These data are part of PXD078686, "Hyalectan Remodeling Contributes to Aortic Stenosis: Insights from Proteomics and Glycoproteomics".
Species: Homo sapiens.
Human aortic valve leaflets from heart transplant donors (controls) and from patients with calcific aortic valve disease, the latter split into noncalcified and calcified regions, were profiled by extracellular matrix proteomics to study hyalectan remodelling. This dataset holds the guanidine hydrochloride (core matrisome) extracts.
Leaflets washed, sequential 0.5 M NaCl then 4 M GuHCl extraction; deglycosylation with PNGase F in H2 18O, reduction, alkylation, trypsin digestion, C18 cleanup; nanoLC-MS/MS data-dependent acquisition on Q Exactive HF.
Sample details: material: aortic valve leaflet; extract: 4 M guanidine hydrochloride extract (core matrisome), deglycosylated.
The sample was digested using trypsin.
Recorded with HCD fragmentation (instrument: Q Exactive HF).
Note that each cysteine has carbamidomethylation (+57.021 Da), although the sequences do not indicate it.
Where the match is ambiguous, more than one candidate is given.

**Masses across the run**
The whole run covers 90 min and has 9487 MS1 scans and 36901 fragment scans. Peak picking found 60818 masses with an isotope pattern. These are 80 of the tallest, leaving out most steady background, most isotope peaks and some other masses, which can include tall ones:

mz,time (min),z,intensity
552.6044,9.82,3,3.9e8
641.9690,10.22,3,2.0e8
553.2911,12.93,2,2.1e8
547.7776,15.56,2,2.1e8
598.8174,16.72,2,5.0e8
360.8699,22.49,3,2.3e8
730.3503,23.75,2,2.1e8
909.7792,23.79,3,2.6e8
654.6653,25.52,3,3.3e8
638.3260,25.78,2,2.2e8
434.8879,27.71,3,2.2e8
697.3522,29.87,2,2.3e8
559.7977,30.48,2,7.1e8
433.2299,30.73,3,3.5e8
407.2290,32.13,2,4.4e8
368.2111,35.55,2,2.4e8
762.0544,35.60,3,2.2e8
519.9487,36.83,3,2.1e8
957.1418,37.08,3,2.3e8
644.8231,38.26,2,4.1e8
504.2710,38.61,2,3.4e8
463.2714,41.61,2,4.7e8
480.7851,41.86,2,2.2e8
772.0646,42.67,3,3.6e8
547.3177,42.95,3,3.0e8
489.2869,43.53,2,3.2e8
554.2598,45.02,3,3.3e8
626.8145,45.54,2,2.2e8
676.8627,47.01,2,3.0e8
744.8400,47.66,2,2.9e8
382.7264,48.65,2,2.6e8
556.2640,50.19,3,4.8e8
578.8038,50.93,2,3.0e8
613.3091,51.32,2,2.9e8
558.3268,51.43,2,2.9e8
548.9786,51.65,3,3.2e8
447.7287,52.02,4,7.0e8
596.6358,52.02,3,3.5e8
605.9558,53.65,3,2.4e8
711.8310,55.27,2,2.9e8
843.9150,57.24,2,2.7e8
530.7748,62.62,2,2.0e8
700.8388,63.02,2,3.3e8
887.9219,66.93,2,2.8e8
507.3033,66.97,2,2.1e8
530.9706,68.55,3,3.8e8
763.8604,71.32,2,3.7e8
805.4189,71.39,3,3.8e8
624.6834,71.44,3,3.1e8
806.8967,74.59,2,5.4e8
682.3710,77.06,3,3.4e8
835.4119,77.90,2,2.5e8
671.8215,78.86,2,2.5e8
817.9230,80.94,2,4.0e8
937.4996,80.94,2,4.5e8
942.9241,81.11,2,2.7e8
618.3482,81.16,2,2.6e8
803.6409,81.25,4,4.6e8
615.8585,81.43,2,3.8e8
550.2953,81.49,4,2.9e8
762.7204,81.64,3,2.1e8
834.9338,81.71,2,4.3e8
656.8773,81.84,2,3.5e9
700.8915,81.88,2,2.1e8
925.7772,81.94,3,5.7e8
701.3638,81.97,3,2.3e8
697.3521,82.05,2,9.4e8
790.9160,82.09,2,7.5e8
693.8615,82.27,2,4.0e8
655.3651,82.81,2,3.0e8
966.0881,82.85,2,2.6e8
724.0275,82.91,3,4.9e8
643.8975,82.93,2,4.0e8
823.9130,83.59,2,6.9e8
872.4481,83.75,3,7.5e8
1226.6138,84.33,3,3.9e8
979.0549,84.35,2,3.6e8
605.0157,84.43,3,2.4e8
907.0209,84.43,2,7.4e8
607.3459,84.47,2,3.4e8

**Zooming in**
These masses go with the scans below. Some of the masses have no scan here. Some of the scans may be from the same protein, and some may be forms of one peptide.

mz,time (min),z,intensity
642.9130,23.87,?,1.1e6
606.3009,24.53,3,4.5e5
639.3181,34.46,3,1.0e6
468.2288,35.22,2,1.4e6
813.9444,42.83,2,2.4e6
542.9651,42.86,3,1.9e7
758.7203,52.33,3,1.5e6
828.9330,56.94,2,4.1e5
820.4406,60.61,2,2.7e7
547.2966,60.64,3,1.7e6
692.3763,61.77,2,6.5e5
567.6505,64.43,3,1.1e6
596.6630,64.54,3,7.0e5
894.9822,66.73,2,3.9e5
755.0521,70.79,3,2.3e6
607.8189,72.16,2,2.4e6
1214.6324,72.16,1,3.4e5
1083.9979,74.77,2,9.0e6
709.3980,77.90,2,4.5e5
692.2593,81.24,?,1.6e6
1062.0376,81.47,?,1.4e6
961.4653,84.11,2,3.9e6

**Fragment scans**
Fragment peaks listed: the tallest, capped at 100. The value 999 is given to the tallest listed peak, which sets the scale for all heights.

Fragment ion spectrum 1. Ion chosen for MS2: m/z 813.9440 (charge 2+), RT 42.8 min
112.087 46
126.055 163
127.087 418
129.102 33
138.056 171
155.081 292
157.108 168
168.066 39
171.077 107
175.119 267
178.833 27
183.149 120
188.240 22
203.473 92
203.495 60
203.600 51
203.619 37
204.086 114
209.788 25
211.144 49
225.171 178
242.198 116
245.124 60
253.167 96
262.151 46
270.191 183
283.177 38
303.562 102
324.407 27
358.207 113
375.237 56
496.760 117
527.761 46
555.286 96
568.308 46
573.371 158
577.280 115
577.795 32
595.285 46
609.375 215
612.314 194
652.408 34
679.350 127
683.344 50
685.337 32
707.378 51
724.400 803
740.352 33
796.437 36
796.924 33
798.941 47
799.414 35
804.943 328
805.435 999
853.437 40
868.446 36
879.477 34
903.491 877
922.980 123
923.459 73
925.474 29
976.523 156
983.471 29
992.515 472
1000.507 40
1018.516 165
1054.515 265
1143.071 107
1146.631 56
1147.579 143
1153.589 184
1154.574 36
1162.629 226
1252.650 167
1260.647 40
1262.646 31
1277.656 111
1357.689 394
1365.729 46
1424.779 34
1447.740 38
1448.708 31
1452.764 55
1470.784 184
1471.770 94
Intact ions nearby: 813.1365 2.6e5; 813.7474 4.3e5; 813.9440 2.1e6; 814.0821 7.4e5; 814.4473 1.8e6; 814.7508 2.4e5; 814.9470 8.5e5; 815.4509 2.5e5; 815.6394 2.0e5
Top candidate: RIPIEDGSGEVVLSR, probability 0.99
Source protein: Complement C3 (C3, P01024)
Ion assignments: 805.435 parent-NH3++; 903.491 y9; 724.400 b6; 1357.689 y13; 804.943 parent-H2O++; 175.119 y1; 1054.515 b10; 609.375 b5; 1153.589 b11; 1470.784 y14; 270.191 b2; 157.108 y1-H2O; 1252.650 b12; 1018.516 y10; 573.371 y5; 679.350 y13++; 183.149 internal-IP-CO; 242.198 a2; 358.207 y3-NH3; 253.167 b2-NH3; 245.124 y2-NH3; 375.237 y3; 1452.764 b14; 707.378 b6-NH3; 211.144 internal-IP; 527.761 b10++; 262.151 y2; 1365.729 b13; 112.087 Imm-R-NH3; 1000.507 y10-H2O; 1260.647 y12; 868.446 b8; 1424.779 a14; 925.474 b9

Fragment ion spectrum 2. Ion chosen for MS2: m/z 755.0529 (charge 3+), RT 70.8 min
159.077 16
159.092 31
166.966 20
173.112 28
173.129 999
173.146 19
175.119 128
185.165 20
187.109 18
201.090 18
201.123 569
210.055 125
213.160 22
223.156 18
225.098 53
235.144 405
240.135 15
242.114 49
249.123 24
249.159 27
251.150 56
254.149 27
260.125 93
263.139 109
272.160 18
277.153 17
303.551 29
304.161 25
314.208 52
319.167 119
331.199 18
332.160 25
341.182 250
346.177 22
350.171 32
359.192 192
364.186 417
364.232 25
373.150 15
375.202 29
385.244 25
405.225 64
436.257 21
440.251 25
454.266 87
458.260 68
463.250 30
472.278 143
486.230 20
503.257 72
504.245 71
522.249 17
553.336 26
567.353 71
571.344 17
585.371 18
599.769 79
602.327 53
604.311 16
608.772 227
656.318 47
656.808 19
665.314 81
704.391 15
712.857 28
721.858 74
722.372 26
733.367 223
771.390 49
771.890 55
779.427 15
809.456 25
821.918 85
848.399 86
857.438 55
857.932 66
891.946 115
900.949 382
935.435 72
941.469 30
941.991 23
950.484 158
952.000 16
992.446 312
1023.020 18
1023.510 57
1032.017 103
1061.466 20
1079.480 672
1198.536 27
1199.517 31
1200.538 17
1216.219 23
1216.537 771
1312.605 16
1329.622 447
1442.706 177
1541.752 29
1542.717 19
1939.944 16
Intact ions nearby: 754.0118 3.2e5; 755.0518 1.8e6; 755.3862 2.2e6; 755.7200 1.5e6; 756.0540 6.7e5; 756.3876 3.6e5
Top candidate: SLYVSATVILHSGSDMVQAER, probability 0.99
Source protein: Complement C3 (C3, P01024)
Ion assignments: 173.129 a2; 1216.537 y11; 1079.480 y10; 201.123 b2; 1329.622 y12; 364.186 b3; 235.144 internal-YV-CO; 900.949 y17++; 992.446 y9; 608.772 y11++; 733.367 y6; 359.192 internal-VSAT; 1442.706 y13; 950.484 y18++; 175.119 y1; 891.946 y17-H2O++; 263.139 internal-YV; 1032.017 y19++; 260.125 internal-SAT; 848.399 y7; 821.918 y15++; 665.314 y12++; 599.769 y11-H2O++; 721.858 y13++; 503.257 y4; 857.932 y16++ isotope; 1023.510 y19-NH3++; 251.150 internal-LH; 771.890 y14++ isotope; 857.438 y16++; 602.327 y5; 225.098 internal-HS; 314.208 internal-TVI; 771.390 y14++; 242.114 internal-SAT-H2O; 350.171 internal-YVS; 1199.517 y11-NH3; 941.469 y18-H2O++; 463.250 b4; 375.202 y3; 712.857 y13-H2O++; 254.149 internal-ATV-H2O; 1198.536 y11-H2O; 249.159 internal-LY-CO; 722.372 b7; 304.161 y2; 385.244 internal-ATVI; 332.160 internal-YVS-H2O; 364.232 internal-ILH; 346.177 b3-H2O; 213.160 internal-VI; 185.165 internal-VI-CO; 1061.466 y10-H2O; 486.230 y4-NH3; 223.156 internal-LH-CO; 187.109 internal-VS; 272.160 internal-ATV; 277.153 internal-LY; 1312.605 y12-NH3; 159.077 internal-SA

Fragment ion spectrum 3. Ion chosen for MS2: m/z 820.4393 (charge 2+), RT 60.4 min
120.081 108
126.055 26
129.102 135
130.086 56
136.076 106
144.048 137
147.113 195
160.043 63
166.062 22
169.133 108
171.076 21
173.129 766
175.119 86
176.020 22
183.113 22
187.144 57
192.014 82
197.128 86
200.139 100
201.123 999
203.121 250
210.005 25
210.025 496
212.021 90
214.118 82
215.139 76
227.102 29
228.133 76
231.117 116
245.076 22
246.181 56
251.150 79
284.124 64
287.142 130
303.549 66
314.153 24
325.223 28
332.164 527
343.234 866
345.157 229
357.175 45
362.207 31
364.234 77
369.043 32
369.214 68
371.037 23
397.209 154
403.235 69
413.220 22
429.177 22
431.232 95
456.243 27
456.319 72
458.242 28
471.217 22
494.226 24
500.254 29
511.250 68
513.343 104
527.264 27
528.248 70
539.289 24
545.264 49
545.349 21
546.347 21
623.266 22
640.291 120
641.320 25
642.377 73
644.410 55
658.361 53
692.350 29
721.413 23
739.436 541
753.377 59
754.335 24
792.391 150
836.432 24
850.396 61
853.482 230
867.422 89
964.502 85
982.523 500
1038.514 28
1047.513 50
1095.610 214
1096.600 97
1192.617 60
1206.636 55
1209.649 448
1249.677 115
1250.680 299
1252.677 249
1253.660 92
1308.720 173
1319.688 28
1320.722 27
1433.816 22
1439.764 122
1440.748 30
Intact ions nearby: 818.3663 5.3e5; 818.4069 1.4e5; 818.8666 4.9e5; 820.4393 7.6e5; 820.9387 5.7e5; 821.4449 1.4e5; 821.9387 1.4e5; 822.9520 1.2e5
Top candidate: TVMVNIENPEGIPVK, probability 0.99
Source protein: Complement C3 (C3, P01024)
Ion assignments: 201.123 b2; 343.234 y3; 173.129 a2; 739.436 y7; 332.164 b3; 982.523 y9; 1209.649 y11; 203.121 internal-VM-CO; 853.482 y8; 345.157 internal-MVN; 1095.610 y10; 147.113 y1; 1308.720 y12; 397.209 internal-PEGI; 129.102 y1-H2O; 1439.764 y13; 231.117 internal-VM; 169.133 internal-PV-CO; 513.343 y5; 200.139 internal-NI-CO; 431.232 b4; 197.128 internal-PV; 964.502 y9-H2O; 214.118 internal-VN; 228.133 internal-NI; 642.377 y6; 456.319 y4; 528.248 b5-NH3; 403.235 a4; 284.124 internal-PEG; 1192.617 y11-NH3; 130.086 y1-NH3; 246.181 y2; 658.361 b6; 357.175 internal-NIE; 227.102 internal-PE; 325.223 y3-H2O; 458.242 internal-MVNI; 456.243 internal-VNIE; 527.264 b5-H2O; 314.153 b3-H2O; 471.217 internal-NIEN; 183.113 b2-H2O; 413.220 b4-H2O

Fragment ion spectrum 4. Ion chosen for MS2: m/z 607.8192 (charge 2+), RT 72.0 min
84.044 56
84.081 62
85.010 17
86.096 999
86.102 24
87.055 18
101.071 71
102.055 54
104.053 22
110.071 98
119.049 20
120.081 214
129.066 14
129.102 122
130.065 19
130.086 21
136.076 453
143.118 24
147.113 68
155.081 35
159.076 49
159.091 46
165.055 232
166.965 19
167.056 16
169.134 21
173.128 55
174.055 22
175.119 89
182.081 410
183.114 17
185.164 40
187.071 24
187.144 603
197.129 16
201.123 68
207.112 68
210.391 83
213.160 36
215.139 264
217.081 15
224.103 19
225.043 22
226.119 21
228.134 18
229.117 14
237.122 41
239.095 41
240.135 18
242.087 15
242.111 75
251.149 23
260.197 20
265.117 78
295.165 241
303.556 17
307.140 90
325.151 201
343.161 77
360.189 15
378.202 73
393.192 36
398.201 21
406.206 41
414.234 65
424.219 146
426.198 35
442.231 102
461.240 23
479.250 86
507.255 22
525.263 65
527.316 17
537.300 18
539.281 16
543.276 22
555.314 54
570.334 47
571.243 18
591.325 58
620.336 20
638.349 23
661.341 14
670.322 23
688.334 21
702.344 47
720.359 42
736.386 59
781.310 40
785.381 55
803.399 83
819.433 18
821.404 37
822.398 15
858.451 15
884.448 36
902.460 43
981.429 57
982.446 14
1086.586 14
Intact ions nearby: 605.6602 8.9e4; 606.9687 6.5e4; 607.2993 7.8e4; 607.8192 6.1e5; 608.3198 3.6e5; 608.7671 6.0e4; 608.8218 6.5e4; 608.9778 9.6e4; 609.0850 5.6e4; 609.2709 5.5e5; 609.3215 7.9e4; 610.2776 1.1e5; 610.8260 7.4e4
Top candidate: TIYTPGSTVLY, probability 0.99
Source protein: Complement C3 (C3, P01024)
Ion assignments: 86.096 Imm-L/I; 187.144 a2; 136.076 Imm-Y; 182.081 y1; 215.139 b2; 295.165 y2; 442.231 internal-PGSTV; 479.250 b4; 803.399 b8-H2O; 265.117 internal-YT; 343.161 internal-TPGS; 378.202 b3; 201.123 internal-TV; 736.386 y7; 173.128 internal-TV-CO; 555.314 internal-PGSTVL; 702.344 b7-H2O; 902.460 b9-H2O; 720.359 b7; 237.122 internal-YT-CO; 185.164 internal-VL-CO; 821.404 b8; 213.160 internal-VL; 155.081 internal-PG; 461.240 b4-H2O; 183.114 internal-TV-H2O; 197.129 b2-H2O; 360.189 b3-H2O

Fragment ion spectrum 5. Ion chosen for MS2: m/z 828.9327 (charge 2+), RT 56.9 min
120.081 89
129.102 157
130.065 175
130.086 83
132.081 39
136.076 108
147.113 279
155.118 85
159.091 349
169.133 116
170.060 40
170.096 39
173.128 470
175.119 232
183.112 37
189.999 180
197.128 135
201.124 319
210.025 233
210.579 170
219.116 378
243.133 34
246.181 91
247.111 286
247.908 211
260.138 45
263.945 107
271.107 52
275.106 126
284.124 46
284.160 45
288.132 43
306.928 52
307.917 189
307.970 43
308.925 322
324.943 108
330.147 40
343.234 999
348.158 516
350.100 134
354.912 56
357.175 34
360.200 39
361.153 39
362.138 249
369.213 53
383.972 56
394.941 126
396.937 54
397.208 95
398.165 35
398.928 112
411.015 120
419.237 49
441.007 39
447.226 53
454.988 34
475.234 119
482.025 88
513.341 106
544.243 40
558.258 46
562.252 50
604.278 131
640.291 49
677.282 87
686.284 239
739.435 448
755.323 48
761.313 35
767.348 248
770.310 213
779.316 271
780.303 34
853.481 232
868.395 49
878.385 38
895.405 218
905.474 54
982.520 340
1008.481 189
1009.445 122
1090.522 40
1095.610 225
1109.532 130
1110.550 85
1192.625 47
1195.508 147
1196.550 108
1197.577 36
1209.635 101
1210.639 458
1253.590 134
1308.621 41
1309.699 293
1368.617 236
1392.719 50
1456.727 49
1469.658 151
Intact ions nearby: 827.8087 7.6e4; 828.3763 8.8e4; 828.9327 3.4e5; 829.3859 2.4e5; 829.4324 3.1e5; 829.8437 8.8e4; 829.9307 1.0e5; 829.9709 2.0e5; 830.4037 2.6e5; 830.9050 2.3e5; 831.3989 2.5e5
Against scan 3, this peptide measures about 16.99 Da heavier. Shared peaks include that scan's y1, y2, y3, y5, y7, y8, y9 and y10. Moved by the same mass: scan 3's y13 to 1456.727.
Top candidate: TVM[Oxidation]VN[Deamidated]IENPEGIPVK, probability 0.99
Source protein: Complement C3 (C3, P01024)
Ion assignments: 343.234 y3; 348.158 b3; 173.128 a2; 1210.639 y11; 739.435 y7; 982.520 y9; 201.124 b2; 1309.699 y12; 147.113 y1; 362.138 internal-M[Oxidation]VN[Deamidated]; 853.481 y8; 1095.610 y10; 129.102 y1-H2O; 513.341 y5; 397.208 internal-PEGI; 246.181 y2; 130.086 y1-NH3; 447.226 b4; 562.252 b5; 1456.727 y13; 1192.625 y11-H2O; 284.124 internal-PEG; 284.160 b3-CH4SO; 544.243 b5-H2O; 330.147 b3-H2O; 183.112 b2-H2O; 398.165 internal-NPEG; 357.175 internal-IEN

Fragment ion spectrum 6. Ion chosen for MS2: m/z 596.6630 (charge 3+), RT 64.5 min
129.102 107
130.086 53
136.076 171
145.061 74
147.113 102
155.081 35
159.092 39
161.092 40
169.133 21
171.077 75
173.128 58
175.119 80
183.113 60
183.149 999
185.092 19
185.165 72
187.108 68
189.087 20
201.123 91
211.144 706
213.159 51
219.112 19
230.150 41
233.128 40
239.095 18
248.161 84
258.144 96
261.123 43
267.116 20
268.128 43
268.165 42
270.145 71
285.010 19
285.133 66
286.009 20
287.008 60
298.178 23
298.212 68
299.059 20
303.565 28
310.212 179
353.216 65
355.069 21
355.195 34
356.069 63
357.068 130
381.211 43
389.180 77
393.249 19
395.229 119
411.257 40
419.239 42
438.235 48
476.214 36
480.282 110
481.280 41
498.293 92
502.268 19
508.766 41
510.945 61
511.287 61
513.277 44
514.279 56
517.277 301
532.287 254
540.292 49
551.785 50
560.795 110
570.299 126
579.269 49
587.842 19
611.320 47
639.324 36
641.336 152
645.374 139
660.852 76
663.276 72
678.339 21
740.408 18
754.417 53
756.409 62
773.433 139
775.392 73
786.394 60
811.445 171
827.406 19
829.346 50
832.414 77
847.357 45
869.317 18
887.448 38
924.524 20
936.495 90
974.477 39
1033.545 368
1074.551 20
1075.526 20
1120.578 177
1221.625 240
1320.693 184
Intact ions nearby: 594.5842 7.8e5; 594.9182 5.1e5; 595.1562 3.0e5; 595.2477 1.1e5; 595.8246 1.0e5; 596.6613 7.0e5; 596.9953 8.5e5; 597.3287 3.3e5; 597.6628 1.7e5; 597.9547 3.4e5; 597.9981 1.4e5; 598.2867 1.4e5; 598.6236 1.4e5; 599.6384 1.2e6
Top candidate: SGIPIVTSPYQIHFTK, probability 0.99
Source protein: Complement C3 (C3, P01024)
Ion assignments: 1033.545 y8; 517.277 y8++; 532.287 y4; 1221.625 y10; 1320.693 y11; 310.212 internal-PIV; 1120.578 y9; 136.076 Imm-Y; 645.374 y5; 773.433 y6; 395.229 y3; 560.795 y9++; 129.102 y1-H2O; 147.113 y1; 258.144 b3; 498.293 internal-PIVTS; 936.495 y7; 248.161 y2; 389.180 internal-PYQ; 660.852 y11++; 145.061 b2; 756.409 y6-NH3; 786.394 internal-PYQIHF; 514.279 y4-H2O; 130.086 y1-NH3; 551.785 y9-H2O++; 611.320 y10++; 268.165 internal-GIP; 230.150 a3; 508.766 y8-NH3++; 639.324 internal-PYQIH; 476.214 internal-SPYQ; 355.195 b4; 502.268 internal-PYQI

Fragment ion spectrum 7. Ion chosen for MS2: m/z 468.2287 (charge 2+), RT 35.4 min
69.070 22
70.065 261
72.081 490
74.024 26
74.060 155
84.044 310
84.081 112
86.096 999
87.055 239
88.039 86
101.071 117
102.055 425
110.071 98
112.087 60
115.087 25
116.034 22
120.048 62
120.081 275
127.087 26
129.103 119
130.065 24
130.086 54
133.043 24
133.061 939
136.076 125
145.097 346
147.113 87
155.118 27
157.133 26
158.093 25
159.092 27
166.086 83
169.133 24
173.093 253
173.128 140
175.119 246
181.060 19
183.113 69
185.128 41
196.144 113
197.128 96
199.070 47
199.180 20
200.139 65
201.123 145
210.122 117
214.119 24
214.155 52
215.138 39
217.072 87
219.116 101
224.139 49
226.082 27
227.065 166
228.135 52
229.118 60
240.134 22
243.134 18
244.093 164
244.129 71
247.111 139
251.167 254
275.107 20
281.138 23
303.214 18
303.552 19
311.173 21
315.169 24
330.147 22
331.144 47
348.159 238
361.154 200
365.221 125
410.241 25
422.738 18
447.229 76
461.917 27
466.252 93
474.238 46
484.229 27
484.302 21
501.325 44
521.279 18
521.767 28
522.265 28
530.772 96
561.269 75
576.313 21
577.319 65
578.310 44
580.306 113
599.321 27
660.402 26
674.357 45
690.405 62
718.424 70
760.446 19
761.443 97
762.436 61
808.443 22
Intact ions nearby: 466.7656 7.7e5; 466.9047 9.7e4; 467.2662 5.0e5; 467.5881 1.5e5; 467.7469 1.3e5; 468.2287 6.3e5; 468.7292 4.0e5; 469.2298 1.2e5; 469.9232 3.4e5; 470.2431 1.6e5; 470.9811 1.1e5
Against scan 5, this peptide measures about 721.41 Da lighter. Recurring here: that scan's b2, b3 and b4.
Top candidate: TVM[Oxidation]VNIEN, probability 0.99
Source protein: Complement C3 (C3, P01024)
Ion assignments: 86.096 Imm-L/I; 133.061 y1; 72.081 Imm-V; 102.055 Imm-E; 84.044 Imm-E-H2O; 87.055 Imm-N; 348.159 b3; 361.154 internal-M[Oxidation]VN; 244.093 y2-H2O; 74.060 a1; 201.123 b2; 173.128 a2; 447.229 b4; 561.269 b5; 183.113 b2-H2O; 474.238 internal-M[Oxidation]VNI; 674.357 b6; 116.034 y1-NH3; 330.147 b3-H2O

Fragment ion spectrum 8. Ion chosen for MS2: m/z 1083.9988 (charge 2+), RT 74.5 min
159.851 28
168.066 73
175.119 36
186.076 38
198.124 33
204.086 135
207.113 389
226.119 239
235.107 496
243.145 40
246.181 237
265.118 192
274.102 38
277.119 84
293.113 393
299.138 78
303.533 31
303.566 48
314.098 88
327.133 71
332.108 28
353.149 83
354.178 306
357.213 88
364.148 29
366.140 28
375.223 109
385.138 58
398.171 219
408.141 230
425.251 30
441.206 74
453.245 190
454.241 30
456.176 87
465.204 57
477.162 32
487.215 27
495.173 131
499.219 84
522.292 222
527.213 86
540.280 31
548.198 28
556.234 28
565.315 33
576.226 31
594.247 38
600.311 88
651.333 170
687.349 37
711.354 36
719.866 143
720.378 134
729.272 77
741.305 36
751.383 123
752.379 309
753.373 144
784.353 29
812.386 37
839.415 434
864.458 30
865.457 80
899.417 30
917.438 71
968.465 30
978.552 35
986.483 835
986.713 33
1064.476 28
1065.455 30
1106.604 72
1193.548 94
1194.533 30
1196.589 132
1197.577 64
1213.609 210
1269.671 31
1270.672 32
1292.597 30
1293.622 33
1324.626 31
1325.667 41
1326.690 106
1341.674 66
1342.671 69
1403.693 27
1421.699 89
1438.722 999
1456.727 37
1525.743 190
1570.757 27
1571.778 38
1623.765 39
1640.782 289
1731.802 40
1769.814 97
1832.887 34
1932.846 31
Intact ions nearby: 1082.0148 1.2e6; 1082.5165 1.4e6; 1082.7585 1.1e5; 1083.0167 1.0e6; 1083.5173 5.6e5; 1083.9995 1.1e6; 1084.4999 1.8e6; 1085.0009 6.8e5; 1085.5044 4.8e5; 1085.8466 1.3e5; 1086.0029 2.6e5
Top candidate: AYYEN[Deamidated]SPQQVFSTEFEVK, probability 0.99
Source protein: Complement C3 (C3, P01024)
Ion assignments: 1438.722 y12; 986.483 y8; 235.107 b2; 839.415 y7; 293.113 internal-YE; 207.113 a2; 752.379 y6; 354.178 internal-PQQ; 1640.782 y14; 226.119 internal-PQ; 246.181 y2; 408.141 internal-YEN[Deamidated]; 522.292 y4; 398.171 b3; 1213.609 y10; 265.118 internal-YE-CO; 1525.743 y13; 453.245 internal-PQQV; 651.333 y5; 719.866 y12++; 1196.589 y10-NH3; 495.173 internal-YEN[Deamidated]S; 375.223 y3; 1769.814 y15; 1421.699 y12-NH3; 357.213 y3-H2O; 314.098 internal-EN[Deamidated]S-H2O; 600.311 internal-PQQVF; 456.176 internal-YYE; 527.213 b4; 277.119 internal-EF; 499.219 a4; 299.138 internal-YY-CO; 729.272 b6; 441.206 internal-SPQQ; 327.133 internal-YY; 1342.671 y11 isotope; 1341.674 y11; 1623.765 y14-NH3; 687.349 internal-PQQVFS; 812.386 y14-NH3++; 711.354 y12-NH3++; 198.124 internal-PQ-CO; 968.465 y8-H2O; 332.108 internal-EN[Deamidated]S

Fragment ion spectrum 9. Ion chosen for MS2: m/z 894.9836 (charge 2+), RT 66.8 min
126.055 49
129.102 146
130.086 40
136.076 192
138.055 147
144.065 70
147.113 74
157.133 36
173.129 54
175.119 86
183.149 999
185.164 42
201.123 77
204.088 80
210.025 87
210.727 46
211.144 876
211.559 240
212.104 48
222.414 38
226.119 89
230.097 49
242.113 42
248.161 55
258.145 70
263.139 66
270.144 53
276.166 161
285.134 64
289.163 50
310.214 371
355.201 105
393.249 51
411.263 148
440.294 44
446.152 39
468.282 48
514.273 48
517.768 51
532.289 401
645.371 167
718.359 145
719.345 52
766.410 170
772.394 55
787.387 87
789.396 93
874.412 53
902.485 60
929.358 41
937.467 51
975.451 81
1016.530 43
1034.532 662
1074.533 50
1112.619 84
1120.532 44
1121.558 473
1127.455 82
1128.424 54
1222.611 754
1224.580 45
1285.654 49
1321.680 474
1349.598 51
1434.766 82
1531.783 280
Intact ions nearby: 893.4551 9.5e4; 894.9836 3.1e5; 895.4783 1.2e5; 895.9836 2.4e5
Against scan 6, the neutral mass is about 0.99 Da heavier. The peaks in common include that scan's b3, b4, y1, y2, y4 and y5. Shifted by that mass, divided by the ion's charge: scan 6's y7 to 937.467, y8 to 1034.532, y8++ to 517.768, y9 to 1121.558, y10 to 1222.611.
Top candidate: SGIPIVTSPYQ[Deamidated]IHFTK, probability 0.95
Source protein: Complement C3 (C3, P01024)
Ion assignments: 183.149 internal-IP-CO; 211.144 internal-IP; 1222.611 y10; 1034.532 y8; 1321.680 y11; 1121.558 y9; 532.289 y4; 310.214 internal-PIV; 136.076 Imm-Y; 766.410 y13++; 645.371 y5; 411.263 internal-PIVT; 129.102 y1-H2O; 355.201 b4; 1434.766 y12; 201.123 internal-VT; 147.113 y1; 258.145 b3; 285.134 internal-HF; 248.161 y2; 173.129 internal-VT-CO; 937.467 y7; 517.768 y8++; 468.282 b5; 514.273 y4-H2O; 1016.530 y8-H2O; 130.086 y1-NH3

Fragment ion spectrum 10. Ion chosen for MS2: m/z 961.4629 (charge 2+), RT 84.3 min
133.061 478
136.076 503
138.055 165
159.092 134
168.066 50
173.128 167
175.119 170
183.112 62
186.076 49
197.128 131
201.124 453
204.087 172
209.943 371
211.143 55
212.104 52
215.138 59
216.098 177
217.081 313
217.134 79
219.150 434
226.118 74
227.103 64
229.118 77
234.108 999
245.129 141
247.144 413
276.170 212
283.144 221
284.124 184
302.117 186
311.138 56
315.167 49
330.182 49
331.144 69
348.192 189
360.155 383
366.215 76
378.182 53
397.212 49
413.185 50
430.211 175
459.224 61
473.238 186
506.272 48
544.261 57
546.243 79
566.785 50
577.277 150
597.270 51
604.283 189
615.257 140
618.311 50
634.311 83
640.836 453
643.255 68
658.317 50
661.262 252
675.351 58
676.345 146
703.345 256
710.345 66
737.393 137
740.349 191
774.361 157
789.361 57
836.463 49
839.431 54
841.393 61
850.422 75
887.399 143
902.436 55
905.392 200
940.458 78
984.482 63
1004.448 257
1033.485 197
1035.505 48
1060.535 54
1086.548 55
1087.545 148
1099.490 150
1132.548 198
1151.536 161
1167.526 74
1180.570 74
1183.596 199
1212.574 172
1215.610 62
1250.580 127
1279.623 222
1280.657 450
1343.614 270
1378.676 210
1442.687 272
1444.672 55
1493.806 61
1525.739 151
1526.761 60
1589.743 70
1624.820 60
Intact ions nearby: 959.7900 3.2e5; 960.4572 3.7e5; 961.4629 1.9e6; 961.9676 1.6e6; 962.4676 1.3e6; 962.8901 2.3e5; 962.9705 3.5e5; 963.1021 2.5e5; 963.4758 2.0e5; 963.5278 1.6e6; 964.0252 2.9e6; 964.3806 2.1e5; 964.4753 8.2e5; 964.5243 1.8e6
Top candidate: YFKP[Oxidation]GMPFDLMVFVTN, probability 0.80; else YFKPGM[Oxidation]PFDLMVFVTN, probability 0.15
Source protein: Complement C3 (C3, P01024)
Ion assignments for the first candidate: 234.108 y2; 136.076 Imm-Y; 133.061 y1; 360.155 internal-PFD; 217.081 y2-NH3; 1442.687 b12; 1343.614 b11; 703.345 internal-PFDLMV; 661.262 internal-P[Oxidation]GMPFD; 283.144 a2; 740.349 b6; 348.192 internal-FVT; 604.283 internal-PFDLM; 302.117 internal-P[Oxidation]GM; 473.238 internal-PFDL; 216.098 y2-H2O; 430.211 internal-KP[Oxidation]GM; 1212.574 b10; 1099.490 b9; 1589.743 b13; 459.224 internal-DLMV; 311.138 b2; 378.182 internal-MVF; 330.182 internal-FVT-H2O; 315.167 y3-H2O

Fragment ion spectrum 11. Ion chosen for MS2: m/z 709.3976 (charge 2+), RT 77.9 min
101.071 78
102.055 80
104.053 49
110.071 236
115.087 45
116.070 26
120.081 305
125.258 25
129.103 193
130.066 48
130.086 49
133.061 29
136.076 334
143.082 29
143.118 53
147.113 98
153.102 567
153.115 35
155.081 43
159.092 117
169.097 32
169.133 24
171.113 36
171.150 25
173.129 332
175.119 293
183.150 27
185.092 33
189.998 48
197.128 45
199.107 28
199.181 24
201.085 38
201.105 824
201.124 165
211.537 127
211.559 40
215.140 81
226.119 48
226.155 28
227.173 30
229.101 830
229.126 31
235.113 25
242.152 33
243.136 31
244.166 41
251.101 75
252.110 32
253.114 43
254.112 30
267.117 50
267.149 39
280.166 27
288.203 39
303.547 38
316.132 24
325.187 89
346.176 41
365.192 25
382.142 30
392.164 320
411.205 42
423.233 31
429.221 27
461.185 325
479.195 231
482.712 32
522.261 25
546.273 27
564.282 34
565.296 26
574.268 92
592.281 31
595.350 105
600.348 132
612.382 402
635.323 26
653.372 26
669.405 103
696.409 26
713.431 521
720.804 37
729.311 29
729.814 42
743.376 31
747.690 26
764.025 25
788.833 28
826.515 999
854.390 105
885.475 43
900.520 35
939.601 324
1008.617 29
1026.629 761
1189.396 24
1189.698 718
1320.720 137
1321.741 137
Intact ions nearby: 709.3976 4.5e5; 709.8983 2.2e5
Top candidate: PMYSIITPNILR, probability 0.99
Source protein: Complement C3 (C3, P01024)
Ion assignments: 826.515 y7; 229.101 b2; 201.105 a2; 1026.629 y9; 1189.698 y10; 713.431 y6; 612.382 y5; 136.076 Imm-Y; 173.129 internal-SI-CO; 461.185 b4-H2O; 939.601 y8; 392.164 b3; 175.119 y1; 479.195 b4; 201.124 internal-SI; 595.350 y10++; 574.268 b5-H2O; 325.187 internal-PNI; 215.140 internal-IT; 251.101 internal-YS; 104.053 Imm-M; 197.128 internal-IT-H2O; 288.203 y2; 171.113 internal-TP-CO; 564.282 a5; 592.281 b5; 382.142 internal-MYS; 1008.617 y9-H2O; 199.107 internal-TP; 696.409 y6-NH3

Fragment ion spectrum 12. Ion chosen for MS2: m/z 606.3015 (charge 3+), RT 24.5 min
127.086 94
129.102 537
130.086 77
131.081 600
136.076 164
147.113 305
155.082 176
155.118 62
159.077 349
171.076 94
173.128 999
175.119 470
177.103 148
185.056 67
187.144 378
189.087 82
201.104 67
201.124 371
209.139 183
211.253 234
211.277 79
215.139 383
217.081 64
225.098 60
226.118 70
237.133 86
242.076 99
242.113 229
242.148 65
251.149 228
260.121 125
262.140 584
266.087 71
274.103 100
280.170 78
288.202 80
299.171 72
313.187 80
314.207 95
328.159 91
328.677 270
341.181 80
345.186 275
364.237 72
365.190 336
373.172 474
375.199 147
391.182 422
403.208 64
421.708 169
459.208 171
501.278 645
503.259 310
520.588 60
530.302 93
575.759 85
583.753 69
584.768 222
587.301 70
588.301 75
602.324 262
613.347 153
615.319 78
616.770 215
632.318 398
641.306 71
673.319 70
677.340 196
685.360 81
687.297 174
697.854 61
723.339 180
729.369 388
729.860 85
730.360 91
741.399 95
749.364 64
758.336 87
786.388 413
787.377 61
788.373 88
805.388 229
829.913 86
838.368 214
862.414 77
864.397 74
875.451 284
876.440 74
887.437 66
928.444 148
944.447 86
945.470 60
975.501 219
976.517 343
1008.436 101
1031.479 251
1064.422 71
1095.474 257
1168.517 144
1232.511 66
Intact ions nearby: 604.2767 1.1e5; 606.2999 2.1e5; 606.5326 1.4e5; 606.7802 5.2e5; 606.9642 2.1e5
Compared with scan 2, the neutral mass is about 446.25 Da lighter. The peaks in common include that scan's y1, y3, y4 and y5.
Top candidate: SATVILHSGSDM[Oxidation]VQAER, probability 0.99
Source protein: Complement C3 (C3, P01024)
Ion assignments: 131.081 a2; 175.119 y1; 159.077 b2; 503.259 y4; 602.324 y5; 1095.474 y10; 1031.479 y10-CH4SO; 242.113 b3-H2O; 584.768 y11-CH4SO++; 616.770 y11++; 375.199 y3; 260.121 b3; 1008.436 y9; 730.360 y13++ isotope; 944.447 y9-CH4SO; 829.913 y15++; 729.860 y13++; 685.360 y6-CH4SO; 341.181 b4-H2O; 864.397 y7; 673.319 y12++; 749.364 y6; 697.854 y13-CH4SO++

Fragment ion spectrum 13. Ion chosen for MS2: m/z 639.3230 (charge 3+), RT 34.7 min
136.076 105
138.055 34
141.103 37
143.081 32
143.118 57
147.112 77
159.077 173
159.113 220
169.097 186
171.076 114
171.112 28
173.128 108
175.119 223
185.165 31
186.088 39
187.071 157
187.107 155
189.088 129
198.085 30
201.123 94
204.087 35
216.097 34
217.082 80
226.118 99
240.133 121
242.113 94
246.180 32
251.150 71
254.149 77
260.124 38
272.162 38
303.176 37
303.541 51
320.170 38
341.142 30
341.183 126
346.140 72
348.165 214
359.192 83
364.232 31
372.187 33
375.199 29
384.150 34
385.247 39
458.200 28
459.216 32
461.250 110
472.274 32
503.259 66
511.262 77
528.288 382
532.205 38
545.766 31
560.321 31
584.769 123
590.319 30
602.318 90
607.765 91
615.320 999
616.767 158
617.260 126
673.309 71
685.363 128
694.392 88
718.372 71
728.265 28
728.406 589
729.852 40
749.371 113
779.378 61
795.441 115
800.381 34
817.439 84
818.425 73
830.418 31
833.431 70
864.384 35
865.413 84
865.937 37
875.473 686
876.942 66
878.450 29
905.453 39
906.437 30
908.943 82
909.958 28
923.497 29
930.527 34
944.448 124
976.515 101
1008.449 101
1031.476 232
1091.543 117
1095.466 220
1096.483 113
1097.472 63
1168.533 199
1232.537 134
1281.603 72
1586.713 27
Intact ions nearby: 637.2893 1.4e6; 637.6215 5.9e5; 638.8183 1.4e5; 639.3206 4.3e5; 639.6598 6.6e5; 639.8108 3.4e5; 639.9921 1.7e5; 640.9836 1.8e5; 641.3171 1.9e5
Against scan 12, this peptide measures about 99.06 Da heavier. Shared peaks include that scan's y5, y6, y7, y9, y10, y11++, y12++ and y13++. Shifted by that mass: that scan's b3 to 359.192 (b4 here).
Top candidate: VSATVILHSGSDM[Oxidation]VQAER, probability 0.99
Source protein: Complement C3 (C3, P01024)
Ion assignments: 1031.476 y10-CH4SO; 175.119 y1; 1095.466 y10; 159.113 a2; 1168.533 y11-CH4SO; 169.097 b2-H2O; 616.767 y11++; 187.107 b2; 1232.537 y11; 685.363 y6-CH4SO; 341.183 b4-H2O; 584.769 y11-CH4SO++; 240.133 b3-H2O; 749.371 y6; 1008.449 y9; 242.113 internal-SAT-H2O; 607.765 y11-H2O++; 602.318 y5; 359.192 b4; 908.943 y17++; 254.149 internal-ATV-H2O; 673.309 y12++; 876.942 y17-CH4SO++; 503.259 y4; 779.378 y14++; 729.852 y13++; 385.247 internal-ATVI; 272.162 internal-ATV; 260.124 internal-SAT; 864.384 y7; 364.232 internal-ILH; 375.199 y3

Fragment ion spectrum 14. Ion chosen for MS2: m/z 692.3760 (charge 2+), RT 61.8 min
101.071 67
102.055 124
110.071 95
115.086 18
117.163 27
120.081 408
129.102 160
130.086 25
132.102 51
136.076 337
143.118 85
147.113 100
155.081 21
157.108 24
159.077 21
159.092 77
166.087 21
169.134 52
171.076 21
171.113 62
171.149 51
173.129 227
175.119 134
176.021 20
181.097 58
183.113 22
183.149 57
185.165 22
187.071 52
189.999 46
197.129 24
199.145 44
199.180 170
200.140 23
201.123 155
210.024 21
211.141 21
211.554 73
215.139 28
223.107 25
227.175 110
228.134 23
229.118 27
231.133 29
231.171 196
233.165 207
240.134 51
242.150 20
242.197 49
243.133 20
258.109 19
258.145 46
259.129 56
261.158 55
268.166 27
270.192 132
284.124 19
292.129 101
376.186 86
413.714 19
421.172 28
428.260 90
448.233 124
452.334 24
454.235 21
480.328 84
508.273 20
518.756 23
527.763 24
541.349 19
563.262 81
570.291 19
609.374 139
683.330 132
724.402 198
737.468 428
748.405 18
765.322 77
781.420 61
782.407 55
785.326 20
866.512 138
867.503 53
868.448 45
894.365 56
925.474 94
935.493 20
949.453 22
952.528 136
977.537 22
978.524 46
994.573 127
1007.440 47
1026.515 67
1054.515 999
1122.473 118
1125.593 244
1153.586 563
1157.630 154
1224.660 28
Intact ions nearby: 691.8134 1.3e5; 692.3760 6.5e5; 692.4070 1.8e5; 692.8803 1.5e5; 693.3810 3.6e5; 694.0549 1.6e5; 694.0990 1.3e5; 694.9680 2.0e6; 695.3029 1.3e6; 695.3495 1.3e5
Compared with scan 1, this peptide measures about 243.14 Da lighter. The peaks in common include scan 1's b2, b5, b6, b8, b9, b10, b10++ and b11. Shifted by that mass: that scan's y3 to 132.102 (y1 here).
Top candidate: RIPIEDGSGEVVL, probability 0.99
Source protein: Complement C3 (C3, P01024)
Ion assignments: 1054.515 b10; 1153.586 b11; 1125.593 a11; 724.402 b6; 231.171 y2; 609.374 b5; 270.192 b2; 102.055 Imm-E; 925.474 b9; 480.328 b4; 1026.515 a10; 781.420 b7; 132.102 y1; 242.197 a2; 868.448 b8; 452.334 a4; 527.763 b10++; 518.756 b10-H2O++; 454.235 b9-H2O++

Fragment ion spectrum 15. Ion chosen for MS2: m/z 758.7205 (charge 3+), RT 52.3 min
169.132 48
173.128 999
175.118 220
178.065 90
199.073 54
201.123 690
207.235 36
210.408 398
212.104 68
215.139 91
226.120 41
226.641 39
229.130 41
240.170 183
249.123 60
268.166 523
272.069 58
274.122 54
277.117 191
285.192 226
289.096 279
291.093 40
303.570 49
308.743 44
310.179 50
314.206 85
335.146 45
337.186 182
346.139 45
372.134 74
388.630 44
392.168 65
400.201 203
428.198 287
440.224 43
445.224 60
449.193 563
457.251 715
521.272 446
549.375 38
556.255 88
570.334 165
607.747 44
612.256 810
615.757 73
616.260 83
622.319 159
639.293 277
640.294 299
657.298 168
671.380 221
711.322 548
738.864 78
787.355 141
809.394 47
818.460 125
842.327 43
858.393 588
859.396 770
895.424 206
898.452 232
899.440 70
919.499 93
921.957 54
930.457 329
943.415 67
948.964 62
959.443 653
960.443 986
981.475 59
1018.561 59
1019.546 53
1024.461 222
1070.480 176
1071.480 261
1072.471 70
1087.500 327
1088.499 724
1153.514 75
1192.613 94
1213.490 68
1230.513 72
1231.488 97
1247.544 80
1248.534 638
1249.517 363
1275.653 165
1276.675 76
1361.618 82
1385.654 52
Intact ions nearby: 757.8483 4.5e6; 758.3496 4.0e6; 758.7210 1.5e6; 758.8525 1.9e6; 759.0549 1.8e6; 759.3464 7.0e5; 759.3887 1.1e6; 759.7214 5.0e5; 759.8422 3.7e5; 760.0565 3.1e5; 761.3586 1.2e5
Top candidate: TVLTPATNHM[Oxidation]GN[Deamidated]VTFTIPANR as its M+2 isotope, probability 0.50; else TVLTPATN[Deamidated]HM[Oxidation]GNVTFTIPANR as its M+2 isotope, probability 0.35
Source protein: Complement C3 (C3, P01024)
Ion assignments for the first candidate: 173.128 a2; 457.251 y4; 201.123 b2; 671.380 y6; 175.118 y1; 570.334 y5; 818.460 y7; 919.499 y8; 314.206 b3; 899.440 b17-H2O++; 1018.561 y9; 440.224 y4-NH3; 229.130 y4++

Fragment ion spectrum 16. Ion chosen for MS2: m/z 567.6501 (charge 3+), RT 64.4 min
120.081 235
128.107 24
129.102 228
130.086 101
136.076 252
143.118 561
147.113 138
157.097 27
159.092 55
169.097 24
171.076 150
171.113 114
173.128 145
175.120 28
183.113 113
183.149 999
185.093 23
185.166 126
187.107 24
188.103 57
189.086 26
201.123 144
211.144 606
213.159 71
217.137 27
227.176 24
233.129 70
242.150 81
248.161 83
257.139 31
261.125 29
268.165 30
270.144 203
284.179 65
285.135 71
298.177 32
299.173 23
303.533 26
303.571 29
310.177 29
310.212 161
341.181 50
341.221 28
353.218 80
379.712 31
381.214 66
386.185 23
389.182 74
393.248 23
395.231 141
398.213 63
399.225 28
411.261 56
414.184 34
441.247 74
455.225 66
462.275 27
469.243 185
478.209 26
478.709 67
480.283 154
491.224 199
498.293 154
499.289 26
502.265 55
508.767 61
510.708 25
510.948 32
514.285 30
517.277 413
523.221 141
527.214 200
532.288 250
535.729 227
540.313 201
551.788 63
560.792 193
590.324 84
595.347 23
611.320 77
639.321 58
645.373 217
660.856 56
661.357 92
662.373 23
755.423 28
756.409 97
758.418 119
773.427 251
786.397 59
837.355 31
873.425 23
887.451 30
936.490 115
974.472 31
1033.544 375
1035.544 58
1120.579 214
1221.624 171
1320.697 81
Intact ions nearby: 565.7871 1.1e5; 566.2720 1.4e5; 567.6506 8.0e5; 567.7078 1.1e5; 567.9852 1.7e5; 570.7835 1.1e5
Compared with scan 6, the neutral mass is about 87.04 Da lighter. Recurring here: scan 6's y8, y8++, y9, y9++, y10, y10++, y11 and y11++. Moved by the same mass: that scan's b4 to 268.165 (b3 here).
Top candidate: GIPIVTSPYQIHFTK, probability 0.99
Source protein: Complement C3 (C3, P01024)
Ion assignments: 143.118 a2; 517.277 y8++; 1033.544 y8; 136.076 Imm-Y; 773.427 y6; 532.288 y4; 120.081 Imm-F; 129.102 y1-H2O; 645.373 y5; 1120.579 y9; 560.792 y9++; 1221.624 y10; 310.212 internal-PIV; 498.293 internal-PIVTS; 395.231 y3; 147.113 y1; 936.490 y7; 171.113 b2; 130.086 y1-NH3; 756.409 y6-NH3; 248.161 y2; 1320.697 y11; 611.320 y10++; 389.182 internal-PYQ; 551.788 y9-H2O++; 508.767 y8-NH3++; 786.397 internal-PYQIHF; 639.321 internal-PYQIH; 660.856 y11++; 411.261 internal-PIVT; 502.265 internal-PYQI; 510.948 y13+++; 268.165 b3; 755.423 y6-H2O; 386.185 internal-HFT; 595.347 internal-PIVTSP

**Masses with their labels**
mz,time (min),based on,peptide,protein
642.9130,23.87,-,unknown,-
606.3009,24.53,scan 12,SATVILHSGSDM[Oxidation]VQAER,C3
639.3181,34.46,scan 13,VSATVILHSGSDM[Oxidation]VQAER,C3
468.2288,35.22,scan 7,TVM[Oxidation]VNIEN,C3
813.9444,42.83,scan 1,RIPIEDGSGEVVLSR,C3
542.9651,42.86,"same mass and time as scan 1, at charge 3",RIPIEDGSGEVVLSR,C3
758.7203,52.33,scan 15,TVLTPATNHM[Oxidation]GN[Deamidated]VTFTIPANR as its M+2 isotope (uncertain),C3
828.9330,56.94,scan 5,TVM[Oxidation]VN[Deamidated]IENPEGIPVK,C3
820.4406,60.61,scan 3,TVMVNIENPEGIPVK,C3
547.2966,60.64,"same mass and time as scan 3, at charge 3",TVMVNIENPEGIPVK,C3
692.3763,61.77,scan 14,RIPIEDGSGEVVL,C3
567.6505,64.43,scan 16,GIPIVTSPYQIHFTK,C3
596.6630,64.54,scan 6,SGIPIVTSPYQIHFTK,C3
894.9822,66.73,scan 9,SGIPIVTSPYQ[Deamidated]IHFTK,C3
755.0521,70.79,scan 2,SLYVSATVILHSGSDMVQAER,C3
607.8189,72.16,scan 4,TIYTPGSTVLY,C3
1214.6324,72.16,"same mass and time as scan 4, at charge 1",TIYTPGSTVLY,C3
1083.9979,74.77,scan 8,AYYEN[Deamidated]SPQQVFSTEFEVK,C3
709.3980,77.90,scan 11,PMYSIITPNILR,C3
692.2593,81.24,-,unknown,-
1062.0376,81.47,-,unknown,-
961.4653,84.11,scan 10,YFKP[Oxidation]GMPFDLMVFVTN (site uncertain),C3

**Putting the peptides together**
- Scans 1, 2, 3, 4, 5, 6, 7, 8, 9, 10, 11, 12, 13, 14, 15 and 16: 14 peptides of Complement C3 (C3, P01024). These scans cover residues 24-35, 74-94, 137-147, 162-176, 208-225, 290-304, 323-359 and 363-378 of its 1663 residues.